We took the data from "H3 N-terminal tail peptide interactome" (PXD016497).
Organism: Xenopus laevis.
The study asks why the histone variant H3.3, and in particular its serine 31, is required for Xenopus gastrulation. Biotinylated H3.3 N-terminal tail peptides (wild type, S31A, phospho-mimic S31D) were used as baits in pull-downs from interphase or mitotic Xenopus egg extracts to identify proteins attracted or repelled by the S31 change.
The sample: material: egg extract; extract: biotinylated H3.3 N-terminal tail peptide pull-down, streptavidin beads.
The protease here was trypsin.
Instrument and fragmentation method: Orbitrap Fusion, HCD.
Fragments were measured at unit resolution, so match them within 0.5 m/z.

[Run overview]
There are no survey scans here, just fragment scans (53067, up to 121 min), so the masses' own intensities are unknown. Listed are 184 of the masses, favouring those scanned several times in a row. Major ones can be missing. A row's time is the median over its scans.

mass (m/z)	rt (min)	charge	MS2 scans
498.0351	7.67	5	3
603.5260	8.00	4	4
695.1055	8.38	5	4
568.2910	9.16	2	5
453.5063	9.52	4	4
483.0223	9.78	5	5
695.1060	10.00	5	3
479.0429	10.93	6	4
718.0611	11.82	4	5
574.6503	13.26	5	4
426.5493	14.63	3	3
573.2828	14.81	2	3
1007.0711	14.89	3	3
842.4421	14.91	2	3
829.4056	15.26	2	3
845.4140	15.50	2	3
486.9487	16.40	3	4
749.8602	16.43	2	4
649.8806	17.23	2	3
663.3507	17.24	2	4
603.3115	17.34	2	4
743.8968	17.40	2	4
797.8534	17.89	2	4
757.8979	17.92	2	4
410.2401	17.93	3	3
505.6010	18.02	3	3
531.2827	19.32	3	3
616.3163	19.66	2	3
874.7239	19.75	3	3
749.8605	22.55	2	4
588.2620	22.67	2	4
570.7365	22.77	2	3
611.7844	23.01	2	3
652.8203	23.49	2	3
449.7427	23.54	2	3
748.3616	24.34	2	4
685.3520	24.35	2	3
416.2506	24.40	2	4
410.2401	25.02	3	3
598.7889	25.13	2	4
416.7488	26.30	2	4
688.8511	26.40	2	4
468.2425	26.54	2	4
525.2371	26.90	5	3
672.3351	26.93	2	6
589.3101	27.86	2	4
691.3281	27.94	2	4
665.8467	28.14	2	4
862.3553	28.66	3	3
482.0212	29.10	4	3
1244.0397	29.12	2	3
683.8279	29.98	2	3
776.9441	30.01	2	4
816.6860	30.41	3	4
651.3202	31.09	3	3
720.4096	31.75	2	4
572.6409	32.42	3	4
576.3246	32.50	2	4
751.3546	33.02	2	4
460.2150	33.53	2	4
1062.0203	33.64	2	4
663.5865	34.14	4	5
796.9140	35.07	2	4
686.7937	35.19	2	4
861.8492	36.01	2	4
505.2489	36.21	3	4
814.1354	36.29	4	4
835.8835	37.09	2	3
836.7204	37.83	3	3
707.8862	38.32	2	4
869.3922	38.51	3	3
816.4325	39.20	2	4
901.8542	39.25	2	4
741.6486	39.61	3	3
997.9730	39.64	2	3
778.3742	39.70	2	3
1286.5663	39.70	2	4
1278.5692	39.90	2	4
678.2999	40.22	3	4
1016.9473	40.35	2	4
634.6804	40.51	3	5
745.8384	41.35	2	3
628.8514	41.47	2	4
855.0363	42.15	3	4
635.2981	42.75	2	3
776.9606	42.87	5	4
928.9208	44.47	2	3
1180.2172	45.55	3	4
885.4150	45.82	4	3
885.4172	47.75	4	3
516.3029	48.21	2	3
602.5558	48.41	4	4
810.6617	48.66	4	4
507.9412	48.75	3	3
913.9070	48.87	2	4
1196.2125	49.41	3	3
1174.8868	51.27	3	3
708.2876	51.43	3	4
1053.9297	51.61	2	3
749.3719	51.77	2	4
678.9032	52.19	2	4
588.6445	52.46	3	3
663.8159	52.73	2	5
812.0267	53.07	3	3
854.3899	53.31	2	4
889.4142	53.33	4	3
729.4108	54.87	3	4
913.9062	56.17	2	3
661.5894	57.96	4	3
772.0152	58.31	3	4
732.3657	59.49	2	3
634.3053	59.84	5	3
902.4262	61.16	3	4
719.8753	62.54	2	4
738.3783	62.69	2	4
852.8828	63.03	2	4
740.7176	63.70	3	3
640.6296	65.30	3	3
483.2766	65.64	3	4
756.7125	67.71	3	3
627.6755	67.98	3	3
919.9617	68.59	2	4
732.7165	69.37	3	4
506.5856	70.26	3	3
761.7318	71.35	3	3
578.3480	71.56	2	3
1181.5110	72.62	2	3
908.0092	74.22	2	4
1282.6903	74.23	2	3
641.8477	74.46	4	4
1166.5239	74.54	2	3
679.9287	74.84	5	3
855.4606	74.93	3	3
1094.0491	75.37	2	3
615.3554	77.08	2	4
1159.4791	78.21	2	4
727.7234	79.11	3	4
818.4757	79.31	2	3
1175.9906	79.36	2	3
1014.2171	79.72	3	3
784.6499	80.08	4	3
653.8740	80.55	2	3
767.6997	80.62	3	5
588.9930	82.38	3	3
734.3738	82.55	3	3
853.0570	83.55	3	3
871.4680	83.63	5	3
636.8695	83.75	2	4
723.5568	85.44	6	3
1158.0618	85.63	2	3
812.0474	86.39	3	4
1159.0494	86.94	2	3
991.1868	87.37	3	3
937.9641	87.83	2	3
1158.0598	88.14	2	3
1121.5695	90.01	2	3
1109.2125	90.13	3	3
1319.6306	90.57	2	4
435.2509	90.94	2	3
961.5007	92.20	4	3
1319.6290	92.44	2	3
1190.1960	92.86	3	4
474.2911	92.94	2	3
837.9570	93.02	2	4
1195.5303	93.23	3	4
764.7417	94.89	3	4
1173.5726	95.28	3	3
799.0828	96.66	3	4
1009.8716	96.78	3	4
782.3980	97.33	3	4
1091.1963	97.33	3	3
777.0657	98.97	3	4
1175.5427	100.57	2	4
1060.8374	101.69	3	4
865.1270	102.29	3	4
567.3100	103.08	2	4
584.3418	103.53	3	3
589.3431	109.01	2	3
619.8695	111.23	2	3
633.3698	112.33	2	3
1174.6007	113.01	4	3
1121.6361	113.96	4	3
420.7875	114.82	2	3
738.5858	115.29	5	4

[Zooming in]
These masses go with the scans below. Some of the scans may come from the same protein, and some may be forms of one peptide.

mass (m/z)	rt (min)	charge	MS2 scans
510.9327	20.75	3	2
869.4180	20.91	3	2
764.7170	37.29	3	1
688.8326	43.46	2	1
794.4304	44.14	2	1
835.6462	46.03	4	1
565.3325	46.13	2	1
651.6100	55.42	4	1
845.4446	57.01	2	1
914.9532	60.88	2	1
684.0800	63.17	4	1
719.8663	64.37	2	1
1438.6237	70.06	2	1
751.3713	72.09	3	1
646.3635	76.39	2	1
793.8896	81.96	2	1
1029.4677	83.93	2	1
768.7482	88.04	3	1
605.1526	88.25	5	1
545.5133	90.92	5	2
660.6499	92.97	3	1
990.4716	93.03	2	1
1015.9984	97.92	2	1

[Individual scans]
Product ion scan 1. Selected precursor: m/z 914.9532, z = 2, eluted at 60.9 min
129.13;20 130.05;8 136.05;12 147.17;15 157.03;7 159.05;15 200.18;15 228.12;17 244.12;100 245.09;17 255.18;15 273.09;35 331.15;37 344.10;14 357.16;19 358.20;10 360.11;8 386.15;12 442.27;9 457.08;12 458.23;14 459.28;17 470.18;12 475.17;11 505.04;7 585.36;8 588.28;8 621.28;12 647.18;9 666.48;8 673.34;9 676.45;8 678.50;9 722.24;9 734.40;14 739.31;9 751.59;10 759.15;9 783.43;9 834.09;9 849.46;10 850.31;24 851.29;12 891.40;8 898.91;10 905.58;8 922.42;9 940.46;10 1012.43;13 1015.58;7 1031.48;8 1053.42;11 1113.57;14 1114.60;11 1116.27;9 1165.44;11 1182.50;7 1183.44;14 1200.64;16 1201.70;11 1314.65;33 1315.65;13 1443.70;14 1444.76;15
Top candidate: ASNLENSTYDLYTIPK [99%]
From: Coatomer subunit alpha (copa.L, A0A8J0TIC5)
Fragment ions: 129.13 = y1-H2O; 136.05 = imm Y; 147.17 = y1; 159.05 = b2; 244.12 = y2; 255.18 = b3-H2O; 273.09 = b3; 357.16 = y3; 386.15 = b4; 458.23 = y4; 621.28 = y5; 722.24 = y12++; 734.40 = y6; 849.46 = y7; 1012.43 = y8; 1113.57 = y9; 1114.60 = y9 13C; 1182.50 = y10-H2O; 1200.64 = y10; 1201.70 = y10 13C; 1314.65 = y11; 1315.65 = y11 13C; 1443.70 = y12

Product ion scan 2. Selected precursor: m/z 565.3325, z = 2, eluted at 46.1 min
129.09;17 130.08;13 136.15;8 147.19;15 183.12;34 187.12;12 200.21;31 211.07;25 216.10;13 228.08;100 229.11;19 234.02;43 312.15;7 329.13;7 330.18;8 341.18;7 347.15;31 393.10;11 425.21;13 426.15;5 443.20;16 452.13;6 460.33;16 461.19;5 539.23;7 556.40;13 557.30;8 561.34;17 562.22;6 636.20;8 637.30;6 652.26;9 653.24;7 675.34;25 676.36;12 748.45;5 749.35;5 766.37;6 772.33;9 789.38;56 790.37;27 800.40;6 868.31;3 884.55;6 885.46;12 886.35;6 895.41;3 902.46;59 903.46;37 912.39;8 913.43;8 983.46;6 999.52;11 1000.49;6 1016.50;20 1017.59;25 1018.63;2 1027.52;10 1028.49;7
Top candidate: LNLNNTLLSK [99%]
From: Bifunctional glutamate/proline--tRNA ligase (eprs1.L, A0A8J1KP01)
Fragment ions: 129.09 = y1-H2O; 147.19 = y1; 200.21 = a2; 211.07 = b2-NH3; 216.10 = y2-H2O; 228.08 = b2; 234.02 = y2; 330.18 = y3-NH3; 341.18 = b3; 347.15 = y3; 443.20 = y4-NH3; 460.33 = y4; 461.19 = y4 13C; 556.40 = precursor-H2O++; 561.34 = y5; 562.22 = y5 13C; 652.26 = b6-H2O; 675.34 = y6; 676.36 = y6 13C; 766.37 = b7-NH3; 772.33 = y7-NH3; 789.38 = y7; 790.37 = y7 13C; 884.55 = y8-H2O; 885.46 = y8-NH3; 886.35 = y8-NH3 13C; 902.46 = y8; 903.46 = y8 13C; 983.46 = b9; 999.52 = y9-NH3; 1000.49 = y9-NH3 13C; 1016.50 = y9

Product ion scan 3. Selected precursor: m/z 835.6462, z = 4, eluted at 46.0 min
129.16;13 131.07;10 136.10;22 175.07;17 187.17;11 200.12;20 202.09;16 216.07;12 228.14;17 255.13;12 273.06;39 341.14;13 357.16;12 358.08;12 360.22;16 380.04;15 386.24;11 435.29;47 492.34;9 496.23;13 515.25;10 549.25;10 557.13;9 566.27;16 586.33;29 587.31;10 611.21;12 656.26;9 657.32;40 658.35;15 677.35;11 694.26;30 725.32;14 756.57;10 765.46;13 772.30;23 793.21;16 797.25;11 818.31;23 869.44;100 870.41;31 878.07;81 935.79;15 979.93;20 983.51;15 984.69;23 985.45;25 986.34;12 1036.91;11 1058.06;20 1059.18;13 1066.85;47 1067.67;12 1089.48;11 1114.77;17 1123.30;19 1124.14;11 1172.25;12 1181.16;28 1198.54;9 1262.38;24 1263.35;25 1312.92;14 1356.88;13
Top candidate: ASNLENSTYDLYTIPKDTDSQNPDAPEGKR [99%]
From: Coatomer subunit alpha (copa.L, A0A8J0TIC5)
Fragment ions: 131.07 = a2; 136.10 = imm Y; 175.07 = y1; 255.13 = b3-H2O; 273.06 = b3; 360.22 = y3; 386.24 = b4; 435.29 = y8++; 492.34 = y9++; 515.25 = b5; 586.33 = y5; 587.31 = y5 13C; 611.21 = b6-H2O; 657.32 = y6; 658.35 = y6 13C; 765.46 = y14++; 772.30 = y7; 869.44 = y8; 870.41 = y8 13C; 878.07 = y16++; 983.51 = y9; 985.45 = y18++ or y26+++; 1066.85 = y19++; 1123.30 = y20++; 1198.54 = y11; 1262.38 = y22++; 1312.92 = y23++

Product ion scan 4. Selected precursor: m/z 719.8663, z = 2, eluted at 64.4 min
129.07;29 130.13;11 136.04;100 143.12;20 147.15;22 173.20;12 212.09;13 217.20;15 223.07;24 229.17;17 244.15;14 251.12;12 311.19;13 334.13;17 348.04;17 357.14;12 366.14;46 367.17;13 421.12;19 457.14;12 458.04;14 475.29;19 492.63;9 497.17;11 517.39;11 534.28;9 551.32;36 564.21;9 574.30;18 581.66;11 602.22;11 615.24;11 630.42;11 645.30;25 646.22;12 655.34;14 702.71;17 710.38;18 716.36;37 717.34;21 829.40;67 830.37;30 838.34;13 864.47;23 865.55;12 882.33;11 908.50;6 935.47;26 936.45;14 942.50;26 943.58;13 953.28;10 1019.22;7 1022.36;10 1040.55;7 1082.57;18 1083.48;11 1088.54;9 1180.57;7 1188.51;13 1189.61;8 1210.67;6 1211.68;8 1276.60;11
Top candidate: YSDMILAAVQAEK [99%]
From: Histone H1.0-B (h1-0-b, P22844)
Fragment ions: 129.07 = y1-H2O; 147.15 = y1; 223.07 = a2; 251.12 = b2; 348.04 = b3-H2O; 366.14 = b3; 367.17 = b3 13C; 475.29 = y4; 497.17 = b4; 574.30 = y5; 645.30 = y6; 646.22 = y6 13C; 716.36 = y7; 717.34 = y7 13C; 829.40 = y8; 830.37 = y8 13C; 942.50 = y9; 943.58 = y9 13C; 1188.51 = y11; 1189.61 = y11 13C

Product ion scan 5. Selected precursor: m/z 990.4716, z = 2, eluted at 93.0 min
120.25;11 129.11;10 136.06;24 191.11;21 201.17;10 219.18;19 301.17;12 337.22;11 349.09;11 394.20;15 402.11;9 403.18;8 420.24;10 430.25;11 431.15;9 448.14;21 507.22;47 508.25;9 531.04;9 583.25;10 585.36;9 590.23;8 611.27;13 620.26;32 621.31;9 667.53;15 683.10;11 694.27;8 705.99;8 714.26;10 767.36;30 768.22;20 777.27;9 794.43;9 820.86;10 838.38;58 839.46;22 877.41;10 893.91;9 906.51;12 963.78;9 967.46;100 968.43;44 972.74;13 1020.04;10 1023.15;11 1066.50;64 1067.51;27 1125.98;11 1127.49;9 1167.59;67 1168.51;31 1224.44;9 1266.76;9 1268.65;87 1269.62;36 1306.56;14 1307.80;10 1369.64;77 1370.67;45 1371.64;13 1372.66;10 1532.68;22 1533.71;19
Top candidate: FAGGDYTTTVEAFISASSR [99%]
From: Bifunctional glutamate/proline--tRNA ligase (eprs1.L, A0A8J1KP01)
Fragment ions: 136.06 = imm Y; 191.11 = a2; 201.17 = b2-H2O; 219.18 = b2; 349.09 = y3; 402.11 = y4-H2O; 420.24 = y4; 430.25 = b5-H2O; 448.14 = b5; 507.22 = y5; 508.25 = y5 13C; 583.25 = a6; 611.27 = b6; 620.26 = y6; 621.31 = y6 13C; 694.27 = b7-H2O; 767.36 = y7; 838.38 = y8; 839.46 = y8 13C; 967.46 = y9; 968.43 = y9 13C; 1066.50 = y10; 1067.51 = y10 13C; 1167.59 = y11; 1168.51 = y11 13C; 1268.65 = y12; 1269.62 = y12 13C; 1369.64 = y13; 1370.67 = y13 13C; 1532.68 = y14; 1533.71 = y14 13C

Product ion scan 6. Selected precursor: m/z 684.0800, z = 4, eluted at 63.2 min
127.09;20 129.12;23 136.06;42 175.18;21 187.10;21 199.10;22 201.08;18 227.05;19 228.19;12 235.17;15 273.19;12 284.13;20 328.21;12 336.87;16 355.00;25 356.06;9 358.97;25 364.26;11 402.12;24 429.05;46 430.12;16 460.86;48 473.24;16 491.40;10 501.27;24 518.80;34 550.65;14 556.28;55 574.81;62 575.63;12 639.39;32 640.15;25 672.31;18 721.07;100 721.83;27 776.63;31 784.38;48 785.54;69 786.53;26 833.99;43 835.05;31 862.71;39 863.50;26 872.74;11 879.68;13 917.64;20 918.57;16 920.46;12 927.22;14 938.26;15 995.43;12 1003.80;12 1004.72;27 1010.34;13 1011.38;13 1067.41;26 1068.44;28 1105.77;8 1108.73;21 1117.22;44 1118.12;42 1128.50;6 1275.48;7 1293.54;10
Top candidate: VTYHPEGPEGPEYEIDFTPPFRR [99%]
From: Lysine--tRNA ligase (kars1.L, A0A8J0UYY4)
Fragment ions: 136.06 = imm Y; 175.18 = y1; 201.08 = b2; 336.87 = y5++; 364.26 = b3 or b6++; 460.86 = y7++; 473.24 = a4; 501.27 = b4; 556.28 = y13+++; 574.81 = y9++; 639.39 = y10++; 672.31 = y5; 721.07 = y11++; 784.38 = b7; 785.54 = y12++; 833.99 = y13++; 862.71 = y14++; 920.46 = y7; 927.22 = y15++; 1003.80 = y17++; 1010.34 = b9; 1067.41 = b10; 1068.44 = y18++; 1117.22 = y19++; 1128.50 = b20++; 1275.48 = b12-H2O; 1293.54 = b12

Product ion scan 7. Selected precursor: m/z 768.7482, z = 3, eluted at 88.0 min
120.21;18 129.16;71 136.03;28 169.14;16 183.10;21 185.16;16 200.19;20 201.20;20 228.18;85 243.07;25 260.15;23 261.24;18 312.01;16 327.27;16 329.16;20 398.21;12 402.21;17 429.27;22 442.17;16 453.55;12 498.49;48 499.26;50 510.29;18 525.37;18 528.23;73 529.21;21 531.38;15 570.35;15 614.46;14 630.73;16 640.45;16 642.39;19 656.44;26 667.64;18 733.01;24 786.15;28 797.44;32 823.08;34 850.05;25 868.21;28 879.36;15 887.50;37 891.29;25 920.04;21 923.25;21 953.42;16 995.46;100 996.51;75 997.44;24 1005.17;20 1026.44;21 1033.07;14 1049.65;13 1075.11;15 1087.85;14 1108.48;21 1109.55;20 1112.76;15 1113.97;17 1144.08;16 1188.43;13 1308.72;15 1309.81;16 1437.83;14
Top candidate: LNVEAELVQEALPQELPHFK [90%]
From: Apoptosis, caspase activation inhibitor L homeolog (aven.L, A1L2J7)
Fragment ions: 120.21 = imm F; 129.16 = y1-H2O; 200.19 = a2; 228.18 = b2; 327.27 = b3; 498.49 = y8++; 499.26 = a5 or b9++; 510.29 = b5-NH3 or y4-H2O; 528.23 = y4; 529.21 = y4 13C; 656.44 = b6; 995.46 = y8; 1108.48 = y9; 1308.72 = y11; 1309.81 = b12

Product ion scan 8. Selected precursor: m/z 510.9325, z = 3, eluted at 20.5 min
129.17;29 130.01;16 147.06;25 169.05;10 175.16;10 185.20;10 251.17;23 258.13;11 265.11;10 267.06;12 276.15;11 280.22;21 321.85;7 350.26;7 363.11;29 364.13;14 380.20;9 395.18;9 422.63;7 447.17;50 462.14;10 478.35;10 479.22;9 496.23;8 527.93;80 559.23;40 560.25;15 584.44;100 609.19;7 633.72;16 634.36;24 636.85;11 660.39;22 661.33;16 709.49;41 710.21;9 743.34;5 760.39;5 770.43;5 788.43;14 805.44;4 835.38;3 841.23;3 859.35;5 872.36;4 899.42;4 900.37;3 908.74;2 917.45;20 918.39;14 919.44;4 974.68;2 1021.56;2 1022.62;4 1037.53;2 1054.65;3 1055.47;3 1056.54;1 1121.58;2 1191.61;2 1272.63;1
Top candidate: no peptide assigned

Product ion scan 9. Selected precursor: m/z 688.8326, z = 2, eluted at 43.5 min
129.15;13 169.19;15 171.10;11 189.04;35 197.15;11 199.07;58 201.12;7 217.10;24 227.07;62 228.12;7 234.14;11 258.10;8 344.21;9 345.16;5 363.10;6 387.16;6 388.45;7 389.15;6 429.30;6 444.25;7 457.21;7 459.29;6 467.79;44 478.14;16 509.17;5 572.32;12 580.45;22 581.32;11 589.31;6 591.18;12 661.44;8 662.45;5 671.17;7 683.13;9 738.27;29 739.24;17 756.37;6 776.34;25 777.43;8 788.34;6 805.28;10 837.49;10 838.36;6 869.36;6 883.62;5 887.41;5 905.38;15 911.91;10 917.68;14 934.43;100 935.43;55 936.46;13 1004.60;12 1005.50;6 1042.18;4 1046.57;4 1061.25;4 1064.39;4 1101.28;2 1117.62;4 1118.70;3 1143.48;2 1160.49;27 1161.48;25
Top candidate: SEPEPVFIDESK [99%]
From: Signal transducing adapter molecule 2 (XELAEV_18047095mg, A0A974H1J4)
Fragment ions: 189.04 = a2; 199.07 = b2-H2O; 217.10 = b2; 234.14 = y2; 363.10 = y3; 467.79 = y8++; 478.14 = y4; 591.18 = y5; 738.27 = y6; 739.24 = y6 13C; 837.49 = y7; 838.36 = y7 13C; 934.43 = y8; 935.43 = y8 13C; 1160.49 = y10; 1161.48 = y10 13C

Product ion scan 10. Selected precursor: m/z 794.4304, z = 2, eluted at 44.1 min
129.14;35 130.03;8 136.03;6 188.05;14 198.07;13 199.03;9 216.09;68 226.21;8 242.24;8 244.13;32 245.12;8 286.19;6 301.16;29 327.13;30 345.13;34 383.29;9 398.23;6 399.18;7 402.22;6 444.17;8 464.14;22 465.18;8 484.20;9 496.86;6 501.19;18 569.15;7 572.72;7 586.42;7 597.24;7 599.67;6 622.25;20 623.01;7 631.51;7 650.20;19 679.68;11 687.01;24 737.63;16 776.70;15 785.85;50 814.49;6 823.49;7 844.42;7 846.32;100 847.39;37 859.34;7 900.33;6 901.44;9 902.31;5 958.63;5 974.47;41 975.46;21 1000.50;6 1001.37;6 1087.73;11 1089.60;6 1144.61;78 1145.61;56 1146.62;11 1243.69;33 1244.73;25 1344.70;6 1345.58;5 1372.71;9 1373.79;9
Top candidate: NTEVGLKPVWYGPK [99%]
From: Bifunctional glutamate/proline--tRNA ligase (eprs1.L, A0A8J1KP01)
Fragment ions: 129.14 = y1-H2O; 136.03 = imm Y; 188.05 = a2; 198.07 = b2-H2O; 216.09 = b2; 226.21 = y2-H2O; 244.13 = y2; 301.16 = y3; 327.13 = b3-H2O; 345.13 = b3; 444.17 = b4; 464.14 = y4; 465.18 = y4 13C; 484.20 = b5-NH3; 501.19 = b5; 572.72 = y10++; 586.42 = a6; 597.24 = b6-NH3; 622.25 = y11++; 650.20 = y5; 687.01 = y12++; 737.63 = y13++; 785.85 = precursor-H2O++; 846.32 = y7; 847.39 = y7 13C; 974.47 = y8; 975.46 = y8 13C; 1087.73 = y9; 1144.61 = y10; 1145.61 = y10 13C; 1243.69 = y11; 1244.73 = y11 13C; 1344.70 = b12; 1345.58 = b12 13C; 1372.71 = y12; 1373.79 = y12 13C

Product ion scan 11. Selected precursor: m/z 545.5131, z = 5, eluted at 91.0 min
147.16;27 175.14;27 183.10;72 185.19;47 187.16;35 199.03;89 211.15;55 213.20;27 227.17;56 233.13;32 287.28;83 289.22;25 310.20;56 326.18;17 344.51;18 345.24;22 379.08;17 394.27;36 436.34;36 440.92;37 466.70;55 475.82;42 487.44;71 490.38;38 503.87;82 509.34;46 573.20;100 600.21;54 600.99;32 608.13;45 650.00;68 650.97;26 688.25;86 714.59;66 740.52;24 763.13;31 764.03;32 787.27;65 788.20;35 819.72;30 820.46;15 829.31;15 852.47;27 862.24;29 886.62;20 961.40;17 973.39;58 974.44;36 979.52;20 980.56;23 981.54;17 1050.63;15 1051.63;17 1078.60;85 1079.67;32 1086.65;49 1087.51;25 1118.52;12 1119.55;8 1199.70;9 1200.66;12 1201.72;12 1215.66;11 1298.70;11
Top candidate: PELAVDRVVVHPLVLLSVVDHFNR [99%]
From: 26S proteasome non-ATPase regulatory subunit 7 (psmd7.L, Q66IY6)
Fragment ions: 175.14 = y1; 199.03 = a2; 227.17 = b2; 287.28 = y4++; 289.22 = y2; 394.27 = y6++; 436.34 = y3; 440.92 = b8++; 487.44 = y8++; 490.38 = b9++; 503.87 = y13+++; 573.20 = y4; 650.00 = y11++; 688.25 = y5; 763.13 = b14++; 787.27 = y6; 788.20 = y6 13C; 819.72 = b15++; 852.47 = a8; 886.62 = y7; 961.40 = b9-H2O; 973.39 = y8; 974.44 = y8 13C; 979.52 = b9; 1078.60 = b10; 1079.67 = b10 13C; 1086.65 = y9; 1087.51 = y9 13C; 1199.70 = y10; 1215.66 = b11; 1298.70 = y11

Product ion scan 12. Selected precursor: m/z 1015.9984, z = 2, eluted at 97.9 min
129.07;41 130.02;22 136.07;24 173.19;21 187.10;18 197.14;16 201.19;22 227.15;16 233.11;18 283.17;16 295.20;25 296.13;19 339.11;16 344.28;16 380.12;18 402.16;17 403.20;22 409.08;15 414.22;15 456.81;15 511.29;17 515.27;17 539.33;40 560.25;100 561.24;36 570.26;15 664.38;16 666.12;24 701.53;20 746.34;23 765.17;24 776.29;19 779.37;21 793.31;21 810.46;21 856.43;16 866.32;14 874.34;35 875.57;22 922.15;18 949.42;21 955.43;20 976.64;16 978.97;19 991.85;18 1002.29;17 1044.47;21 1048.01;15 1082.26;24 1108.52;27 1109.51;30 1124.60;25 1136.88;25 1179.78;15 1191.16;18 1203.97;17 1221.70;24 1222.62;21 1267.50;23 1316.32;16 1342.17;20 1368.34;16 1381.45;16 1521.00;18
Top candidate: FFTDWIISM[Oxidation]GASVPAASSK [90%]
From: STI1 domain-containing protein (XELAEV_18023555mg, A0A974D4C8)
Fragment ions: 129.07 = y1-H2O; 295.20 = b2; 511.29 = b4; 560.25 = y6; 561.24 = y6 13C; 746.34 = y8; 810.46 = b6; 856.43 = y10-H2O; 874.34 = y10; 1108.52 = y12; 1221.70 = y13; 1222.62 = y13 13C; 1267.50 = b11-H2O; 1521.00 = y15

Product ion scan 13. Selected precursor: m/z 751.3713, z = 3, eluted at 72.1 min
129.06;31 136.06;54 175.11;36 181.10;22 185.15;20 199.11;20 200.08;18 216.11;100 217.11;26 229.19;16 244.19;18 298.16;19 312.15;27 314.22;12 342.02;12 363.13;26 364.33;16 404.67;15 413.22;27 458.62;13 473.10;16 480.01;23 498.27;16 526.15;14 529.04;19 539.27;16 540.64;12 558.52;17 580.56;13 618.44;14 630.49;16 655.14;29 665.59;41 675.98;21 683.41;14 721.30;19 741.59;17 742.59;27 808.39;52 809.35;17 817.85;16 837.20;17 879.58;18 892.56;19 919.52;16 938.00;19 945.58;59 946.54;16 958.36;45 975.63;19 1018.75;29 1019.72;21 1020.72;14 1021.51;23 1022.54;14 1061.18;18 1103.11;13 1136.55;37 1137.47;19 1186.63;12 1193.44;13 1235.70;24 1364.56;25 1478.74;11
Top candidate: SQFPSLDIEVDGGVGPDNIHR [99%]
From: Ribulose-phosphate 3-epimerase (rpe.S, Q640W5)
Fragment ions: 175.11 = y1; 199.11 = b2-NH3; 216.11 = b2; 312.15 = y2; 363.13 = b3; 404.67 = y7++; 539.27 = y4; 618.44 = y12++; 742.59 = b15-H2O++; 808.39 = y7; 809.35 = y7 13C; 945.58 = y18++; 1021.51 = y10; 1022.54 = y10 13C; 1136.55 = y11; 1137.47 = y11 13C; 1235.70 = y12; 1364.56 = y13

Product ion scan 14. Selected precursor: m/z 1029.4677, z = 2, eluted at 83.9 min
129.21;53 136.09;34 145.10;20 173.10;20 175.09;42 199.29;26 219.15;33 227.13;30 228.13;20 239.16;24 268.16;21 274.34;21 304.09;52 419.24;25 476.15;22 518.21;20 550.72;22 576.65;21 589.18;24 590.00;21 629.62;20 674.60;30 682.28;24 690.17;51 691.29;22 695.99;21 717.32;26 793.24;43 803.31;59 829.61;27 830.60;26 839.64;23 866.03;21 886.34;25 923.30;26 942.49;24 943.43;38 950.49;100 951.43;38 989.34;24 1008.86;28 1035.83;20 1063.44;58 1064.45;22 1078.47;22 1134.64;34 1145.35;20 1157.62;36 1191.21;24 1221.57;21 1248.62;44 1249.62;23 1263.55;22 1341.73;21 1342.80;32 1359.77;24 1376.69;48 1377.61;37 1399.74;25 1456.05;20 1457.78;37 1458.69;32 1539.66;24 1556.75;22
Top candidate: DMSGQYQNALFLGDVDER [99%]
From: Coatomer subunit alpha (copa.L, A0A8J0TIC5)
Fragment ions: 136.09 = imm Y; 175.09 = y1; 219.15 = a2; 304.09 = y2; 419.24 = y3; 518.21 = y4; 682.28 = b6; 690.17 = y6; 691.29 = y6 13C; 793.24 = b7-NH3; 803.31 = y7; 950.49 = y8; 951.43 = y8 13C; 1063.44 = y9; 1064.45 = y9 13C; 1134.64 = y10; 1248.62 = y11; 1249.62 = y11 13C; 1376.69 = y12; 1377.61 = y12 13C; 1539.66 = y13

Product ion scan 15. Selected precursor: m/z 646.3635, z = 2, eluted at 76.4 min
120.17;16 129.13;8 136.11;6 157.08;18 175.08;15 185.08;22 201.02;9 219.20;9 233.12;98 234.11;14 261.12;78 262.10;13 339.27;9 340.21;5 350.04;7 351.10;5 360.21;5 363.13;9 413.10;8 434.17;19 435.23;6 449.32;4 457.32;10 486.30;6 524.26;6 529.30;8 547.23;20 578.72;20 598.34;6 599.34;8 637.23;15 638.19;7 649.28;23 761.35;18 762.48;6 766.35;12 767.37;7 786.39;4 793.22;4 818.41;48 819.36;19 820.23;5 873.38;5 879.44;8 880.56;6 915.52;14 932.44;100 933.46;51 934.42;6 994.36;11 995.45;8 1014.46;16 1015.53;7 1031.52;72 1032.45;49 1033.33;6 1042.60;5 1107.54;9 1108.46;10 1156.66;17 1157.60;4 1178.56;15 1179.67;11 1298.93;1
Top candidate: LFVNGLTLAGMR [99%]
From: Profilin (pfn1.L, Q3KQ82)
Fragment ions: 120.17 = imm F; 157.08 = y1-H2O; 175.08 = y1; 233.12 = a2; 261.12 = b2; 360.21 = b3; 363.13 = y3; 434.17 = y4; 435.23 = y4 13C; 457.32 = b4-NH3; 529.30 = y5-H2O; 547.23 = y5; 637.23 = precursor-H2O++; 761.35 = y7; 762.48 = y7 13C; 818.41 = y8; 819.36 = y8 13C; 915.52 = y9-NH3; 932.44 = y9; 933.46 = y9 13C; 1014.46 = y10-NH3; 1015.53 = y10-NH3 13C; 1031.52 = y10; 1032.45 = y10 13C; 1178.56 = y11; 1179.67 = y11 13C

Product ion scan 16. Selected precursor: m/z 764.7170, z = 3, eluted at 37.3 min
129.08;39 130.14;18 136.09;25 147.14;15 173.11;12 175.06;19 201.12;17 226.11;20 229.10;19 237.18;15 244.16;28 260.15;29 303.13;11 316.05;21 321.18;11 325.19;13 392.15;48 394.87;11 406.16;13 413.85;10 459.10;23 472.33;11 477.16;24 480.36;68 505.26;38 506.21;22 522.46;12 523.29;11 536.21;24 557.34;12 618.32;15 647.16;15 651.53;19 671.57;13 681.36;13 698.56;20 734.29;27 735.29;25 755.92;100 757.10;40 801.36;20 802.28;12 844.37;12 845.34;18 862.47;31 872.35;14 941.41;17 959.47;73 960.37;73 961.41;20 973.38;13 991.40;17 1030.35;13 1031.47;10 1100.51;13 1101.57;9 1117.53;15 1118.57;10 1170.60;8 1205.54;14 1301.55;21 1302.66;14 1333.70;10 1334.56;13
Top candidate: SLKEEGISFPSSAPQSTSNTPK [99%]
From: Signal transducing adapter molecule 2 (XELAEV_18047095mg, A0A974H1J4)
Fragment ions: 129.08 = y1-H2O; 147.14 = y1; 173.11 = a2 or y3++; 201.12 = b2; 226.11 = y2-H2O; 244.16 = y2; 459.10 = y4; 480.36 = y9++; 647.16 = y6; 651.53 = y13++; 734.29 = y7; 844.37 = b8 or y8-H2O; 845.34 = y8-NH3; 862.47 = y8; 941.41 = y9-H2O; 959.47 = y9; 973.38 = b9-H2O or y19-H2O++; 991.40 = b9; 1030.35 = y10; 1031.47 = y10 13C; 1117.53 = y11; 1118.57 = y11 13C; 1301.55 = y13; 1302.66 = y13 13C; 1333.70 = b13

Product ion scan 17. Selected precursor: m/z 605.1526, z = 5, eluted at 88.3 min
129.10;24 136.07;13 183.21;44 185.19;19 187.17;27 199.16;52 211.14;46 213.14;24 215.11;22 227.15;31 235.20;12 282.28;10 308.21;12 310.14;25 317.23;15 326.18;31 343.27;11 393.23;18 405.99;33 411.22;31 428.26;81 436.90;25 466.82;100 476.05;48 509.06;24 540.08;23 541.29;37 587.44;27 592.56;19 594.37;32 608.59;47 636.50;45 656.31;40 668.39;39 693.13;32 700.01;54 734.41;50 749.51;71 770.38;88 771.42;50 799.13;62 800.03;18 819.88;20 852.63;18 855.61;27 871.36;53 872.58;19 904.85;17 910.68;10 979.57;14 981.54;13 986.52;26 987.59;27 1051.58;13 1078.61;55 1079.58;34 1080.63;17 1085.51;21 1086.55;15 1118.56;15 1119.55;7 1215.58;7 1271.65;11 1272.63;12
Against scan 11, this peptide measures about 298.20 Da heavier. Recurring here: that scan's b2, b9, b10, b11 and b15++. Moved by the same mass: that scan's y2 to 587.44 (y5 here), y3 to 734.41 (y6 here), y4 to 871.36 (y7 here), y5 to 986.52 (y8 here), y6 to 1085.51 (y9 here).
Top candidate: PELAVDRVVVHPLVLLSVVDHFNRIGK [99%]
From: 26S proteasome non-ATPase regulatory subunit 7 (psmd7.L, Q66IY6)
Fragment ions: 129.10 = y1-H2O; 187.17 = y2-NH3; 199.16 = a2; 227.15 = b2; 317.23 = y3; 393.23 = b4-H2O; 411.22 = b4; 476.05 = b13+++; 509.06 = b14+++; 540.08 = b10++; 587.44 = y5; 608.59 = b11++; 636.50 = y11++; 693.13 = y12++; 734.41 = y6; 749.51 = y13++; 799.13 = y14++; 819.88 = b15++; 855.61 = y15++; 871.36 = y7; 910.68 = b17-H2O++; 979.57 = b9; 986.52 = y8; 1078.61 = b10; 1079.58 = b10 13C; 1085.51 = y9; 1086.55 = y9 13C; 1215.58 = b11; 1271.65 = y11

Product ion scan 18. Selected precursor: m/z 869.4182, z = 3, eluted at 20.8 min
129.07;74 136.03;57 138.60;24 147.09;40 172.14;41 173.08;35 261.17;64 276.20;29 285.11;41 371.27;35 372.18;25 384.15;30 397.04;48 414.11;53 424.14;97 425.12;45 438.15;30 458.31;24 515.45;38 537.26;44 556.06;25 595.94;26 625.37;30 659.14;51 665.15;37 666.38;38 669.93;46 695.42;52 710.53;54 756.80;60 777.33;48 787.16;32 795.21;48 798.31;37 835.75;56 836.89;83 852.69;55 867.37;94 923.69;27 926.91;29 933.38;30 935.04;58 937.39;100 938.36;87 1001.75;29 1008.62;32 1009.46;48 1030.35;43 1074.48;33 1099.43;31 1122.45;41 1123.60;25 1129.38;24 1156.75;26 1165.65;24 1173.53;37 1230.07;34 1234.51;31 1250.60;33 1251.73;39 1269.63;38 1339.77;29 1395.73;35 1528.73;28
Top candidate: GNLEKPASTEANGSQNAAAEELYNK [99%]
From: Bifunctional glutamate/proline--tRNA ligase (eprs1.L, A0A8J1KP01)
Fragment ions: 129.07 = y1-H2O; 136.03 = imm Y; 147.09 = y1; 172.14 = b2; 261.17 = y2; 285.11 = b3; 414.11 = b4; 424.14 = y3; 537.26 = y4; 666.38 = y5; 795.21 = y6; 835.75 = b17++; 937.39 = y8; 1008.62 = y9; 1009.46 = b10-H2O; 1122.45 = y10; 1123.60 = y10 13C; 1173.53 = b23++; 1250.60 = y11; 1269.63 = b13

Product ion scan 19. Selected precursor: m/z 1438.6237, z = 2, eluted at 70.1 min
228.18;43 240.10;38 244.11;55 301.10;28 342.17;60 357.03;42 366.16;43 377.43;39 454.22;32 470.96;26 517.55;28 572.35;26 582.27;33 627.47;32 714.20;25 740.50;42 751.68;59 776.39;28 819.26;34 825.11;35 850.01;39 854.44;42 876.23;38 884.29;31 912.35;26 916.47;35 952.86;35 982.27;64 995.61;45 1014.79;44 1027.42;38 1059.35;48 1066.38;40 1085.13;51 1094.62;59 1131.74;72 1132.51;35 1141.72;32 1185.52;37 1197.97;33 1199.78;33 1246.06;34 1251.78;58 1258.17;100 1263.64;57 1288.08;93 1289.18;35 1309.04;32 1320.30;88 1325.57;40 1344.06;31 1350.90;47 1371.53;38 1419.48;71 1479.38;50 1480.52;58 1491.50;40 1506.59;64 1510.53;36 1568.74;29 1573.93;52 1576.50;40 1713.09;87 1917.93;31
Top candidate: not identified

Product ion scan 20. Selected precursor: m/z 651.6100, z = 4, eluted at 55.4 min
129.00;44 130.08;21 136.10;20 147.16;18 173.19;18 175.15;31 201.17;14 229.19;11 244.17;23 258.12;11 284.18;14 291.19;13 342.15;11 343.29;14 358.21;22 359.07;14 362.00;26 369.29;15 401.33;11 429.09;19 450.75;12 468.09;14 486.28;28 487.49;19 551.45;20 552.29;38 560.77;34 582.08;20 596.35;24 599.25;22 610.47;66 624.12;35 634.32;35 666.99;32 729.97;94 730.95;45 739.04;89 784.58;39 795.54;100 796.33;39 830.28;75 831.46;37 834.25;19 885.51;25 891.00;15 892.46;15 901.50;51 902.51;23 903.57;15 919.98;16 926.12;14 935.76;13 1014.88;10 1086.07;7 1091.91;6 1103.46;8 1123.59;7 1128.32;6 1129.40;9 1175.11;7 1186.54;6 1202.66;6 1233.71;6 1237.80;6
Top candidate: KPQDLAAAHSTVISGLIAGSSIQNPK [99%]
From: Ubinuclein-2 (ubn2.L, A0A974D4G4)
Fragment ions: 147.16 = y1; 244.17 = y2; 358.21 = y3; 486.28 = y4; 560.77 = b11++; 599.25 = y5; 610.47 = b12++; 666.99 = b13++; 729.97 = b15-H2O++; 739.04 = b15++; 795.54 = b16++ or b8; 830.28 = y8; 831.46 = y8 13C; 901.50 = y9; 902.51 = y9 13C; 1103.46 = b11-NH3; 1123.59 = b23++; 1202.66 = b12-NH3

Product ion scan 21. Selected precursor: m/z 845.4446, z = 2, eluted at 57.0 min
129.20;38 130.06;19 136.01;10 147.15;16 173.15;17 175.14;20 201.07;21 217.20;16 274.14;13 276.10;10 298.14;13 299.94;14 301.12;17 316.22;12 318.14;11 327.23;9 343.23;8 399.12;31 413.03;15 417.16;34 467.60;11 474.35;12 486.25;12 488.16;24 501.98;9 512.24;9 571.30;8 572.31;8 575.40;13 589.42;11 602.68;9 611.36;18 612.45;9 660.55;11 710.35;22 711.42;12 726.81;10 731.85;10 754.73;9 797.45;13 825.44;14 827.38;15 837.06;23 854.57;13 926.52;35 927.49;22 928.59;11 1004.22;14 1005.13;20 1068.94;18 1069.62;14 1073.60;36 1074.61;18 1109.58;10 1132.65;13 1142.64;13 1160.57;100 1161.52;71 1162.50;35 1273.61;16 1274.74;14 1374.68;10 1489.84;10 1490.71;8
Top candidate: VTDTISFTDVHSIVR [99%]
From: Bifunctional glutamate/proline--tRNA ligase (eprs1.L, A0A8J1KP01)
Fragment ions: 173.15 = a2; 175.14 = y1; 201.07 = b2; 274.14 = y2; 298.14 = b3-H2O; 316.22 = b3; 399.12 = b4-H2O; 417.16 = b4; 474.35 = y4; 512.24 = b5-H2O; 611.36 = y5; 612.45 = y5 13C; 710.35 = y6; 711.42 = y6 13C; 825.44 = y7; 926.52 = y8; 927.49 = y8 13C; 1073.60 = y9; 1074.61 = y9 13C; 1160.57 = y10; 1161.52 = y10 13C; 1273.61 = y11; 1274.74 = y11 13C; 1374.68 = y12; 1489.84 = y13; 1490.71 = y13 13C

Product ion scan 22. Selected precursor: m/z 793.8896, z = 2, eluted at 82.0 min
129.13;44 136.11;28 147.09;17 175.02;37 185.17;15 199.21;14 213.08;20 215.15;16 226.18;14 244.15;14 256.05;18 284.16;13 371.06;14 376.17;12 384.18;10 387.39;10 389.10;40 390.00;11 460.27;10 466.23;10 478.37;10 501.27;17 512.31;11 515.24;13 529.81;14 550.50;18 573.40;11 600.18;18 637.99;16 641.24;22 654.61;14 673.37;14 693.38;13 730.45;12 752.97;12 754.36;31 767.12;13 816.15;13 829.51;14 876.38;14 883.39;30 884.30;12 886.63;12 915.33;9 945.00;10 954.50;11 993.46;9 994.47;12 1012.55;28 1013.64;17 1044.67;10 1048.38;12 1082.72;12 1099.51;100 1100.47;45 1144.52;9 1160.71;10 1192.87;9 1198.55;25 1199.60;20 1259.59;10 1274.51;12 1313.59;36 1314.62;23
Top candidate: SSVDVSEELGYVFR [99%]
From: Uroporphyrinogen decarboxylase (XELAEV_18023077mg, A0A974HNR6)
Fragment ions: 136.11 = imm Y; 147.09 = a2; 175.02 = y1 or b2; 256.05 = b3-H2O; 371.06 = b4-H2O; 389.10 = b4; 390.00 = b4 13C; 460.27 = a5; 550.50 = y9++; 641.24 = y5; 754.36 = y6; 883.39 = y7; 884.30 = y7 13C; 994.47 = y8-H2O; 1012.55 = y8; 1013.64 = y8 13C; 1099.51 = y9; 1100.47 = y9 13C; 1198.55 = y10; 1199.60 = y10 13C; 1313.59 = y11; 1314.62 = y11 13C

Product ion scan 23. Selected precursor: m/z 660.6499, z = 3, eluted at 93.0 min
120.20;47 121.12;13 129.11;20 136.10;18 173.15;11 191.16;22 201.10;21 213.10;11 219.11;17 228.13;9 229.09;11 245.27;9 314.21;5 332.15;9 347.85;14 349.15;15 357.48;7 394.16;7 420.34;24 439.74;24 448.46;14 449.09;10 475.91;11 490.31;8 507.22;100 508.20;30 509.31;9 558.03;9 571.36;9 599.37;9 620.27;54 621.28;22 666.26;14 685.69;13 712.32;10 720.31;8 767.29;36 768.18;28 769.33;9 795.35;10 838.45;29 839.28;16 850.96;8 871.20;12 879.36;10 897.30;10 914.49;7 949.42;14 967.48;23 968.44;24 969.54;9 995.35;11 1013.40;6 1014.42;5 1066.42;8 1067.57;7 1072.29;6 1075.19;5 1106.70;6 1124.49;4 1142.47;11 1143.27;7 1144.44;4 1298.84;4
The same neutral mass as scan 5, at another charge and at about the same time. Shared peaks include that scan's b2, y3, y5, y6, y8, y9 and y10.
Top candidate: FAGGDYTTTVEAFISASSR [99%]
From: Bifunctional glutamate/proline--tRNA ligase (eprs1.L, A0A8J1KP01)
Fragment ions: 120.20 = imm F; 136.10 = imm Y; 191.16 = a2; 201.10 = b2-H2O; 219.11 = b2; 332.15 = y3-NH3; 349.15 = y3; 490.31 = y5-NH3; 507.22 = y5; 508.20 = y5 13C; 620.27 = y6; 621.28 = y6 13C; 685.69 = y13++; 712.32 = b7; 767.29 = y7 or y14++; 795.35 = b8-H2O; 838.45 = y8; 839.28 = y8 13C; 850.96 = b17-H2O++; 914.49 = b9; 967.48 = y9; 1013.40 = b10; 1014.42 = b10 13C; 1066.42 = y10; 1124.49 = b11-H2O; 1142.47 = b11

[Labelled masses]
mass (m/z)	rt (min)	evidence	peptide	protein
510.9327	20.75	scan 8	unassigned	-
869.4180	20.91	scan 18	GNLEKPASTEANGSQNAAAEELYNK	eprs1.L
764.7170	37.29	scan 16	SLKEEGISFPSSAPQSTSNTPK	Signal transducing adapter molecule 2 (A0A974H1J4)
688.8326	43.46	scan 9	SEPEPVFIDESK	Signal transducing adapter molecule 2 (A0A974H1J4)
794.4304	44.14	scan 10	NTEVGLKPVWYGPK	eprs1.L
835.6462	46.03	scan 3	ASNLENSTYDLYTIPKDTDSQNPDAPEGKR	copa.L
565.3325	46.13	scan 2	LNLNNTLLSK	eprs1.L
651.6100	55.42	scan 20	KPQDLAAAHSTVISGLIAGSSIQNPK	ubn2.L
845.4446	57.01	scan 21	VTDTISFTDVHSIVR	eprs1.L
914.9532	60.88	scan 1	ASNLENSTYDLYTIPK	copa.L
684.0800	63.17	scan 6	VTYHPEGPEGPEYEIDFTPPFRR	kars1.L
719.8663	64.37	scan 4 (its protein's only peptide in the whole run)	YSDMILAAVQAEK	h1-0-b (rests on one peptide)
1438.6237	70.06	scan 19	unassigned	-
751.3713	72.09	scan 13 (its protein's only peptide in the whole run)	SQFPSLDIEVDGGVGPDNIHR	rpe.S (rests on one peptide)
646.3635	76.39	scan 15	LFVNGLTLAGMR	pfn1.L
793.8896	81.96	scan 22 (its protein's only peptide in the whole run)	SSVDVSEELGYVFR	Uroporphyrinogen decarboxylase (A0A974HNR6) (rests on one peptide)
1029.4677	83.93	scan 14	DMSGQYQNALFLGDVDER	copa.L
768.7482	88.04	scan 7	LNVEAELVQEALPQELPHFK	aven.L
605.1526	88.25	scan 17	PELAVDRVVVHPLVLLSVVDHFNRIGK	psmd7.L
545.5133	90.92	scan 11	PELAVDRVVVHPLVLLSVVDHFNR	psmd7.L
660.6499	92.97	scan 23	FAGGDYTTTVEAFISASSR	eprs1.L
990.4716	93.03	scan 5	FAGGDYTTTVEAFISASSR	eprs1.L
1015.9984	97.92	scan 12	FFTDWIISM[Oxidation]GASVPAASSK	STI1 domain-containing protein (A0A974D4C8)

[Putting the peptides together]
- Scans 1, 3 and 14: 3 peptides of Coatomer subunit alpha (copa.L, A0A8J0TIC5). These scans cover residues 399-428 and 744-761 of its 1240 residues.
- Scans 2, 5, 10, 18, 21 and 23: 5 peptides of Bifunctional glutamate/proline--tRNA ligase (eprs1.L, A0A8J1KP01). These scans cover residues 90-104, 466-475, 583-596, 1156-1180 and 1485-1503 of its 1781 residues.
- Scans 9 and 16: 2 peptides of Signal transducing adapter molecule 2 (XELAEV_18047095mg, A0A974H1J4). These scans cover residues 102-123 and 252-263 of its 492 residues.
- Scans 11 and 17: 2 peptides of 26S proteasome non-ATPase regulatory subunit 7 (psmd7.L, Q66IY6). These scans cover residues 2-28 of its 320 residues.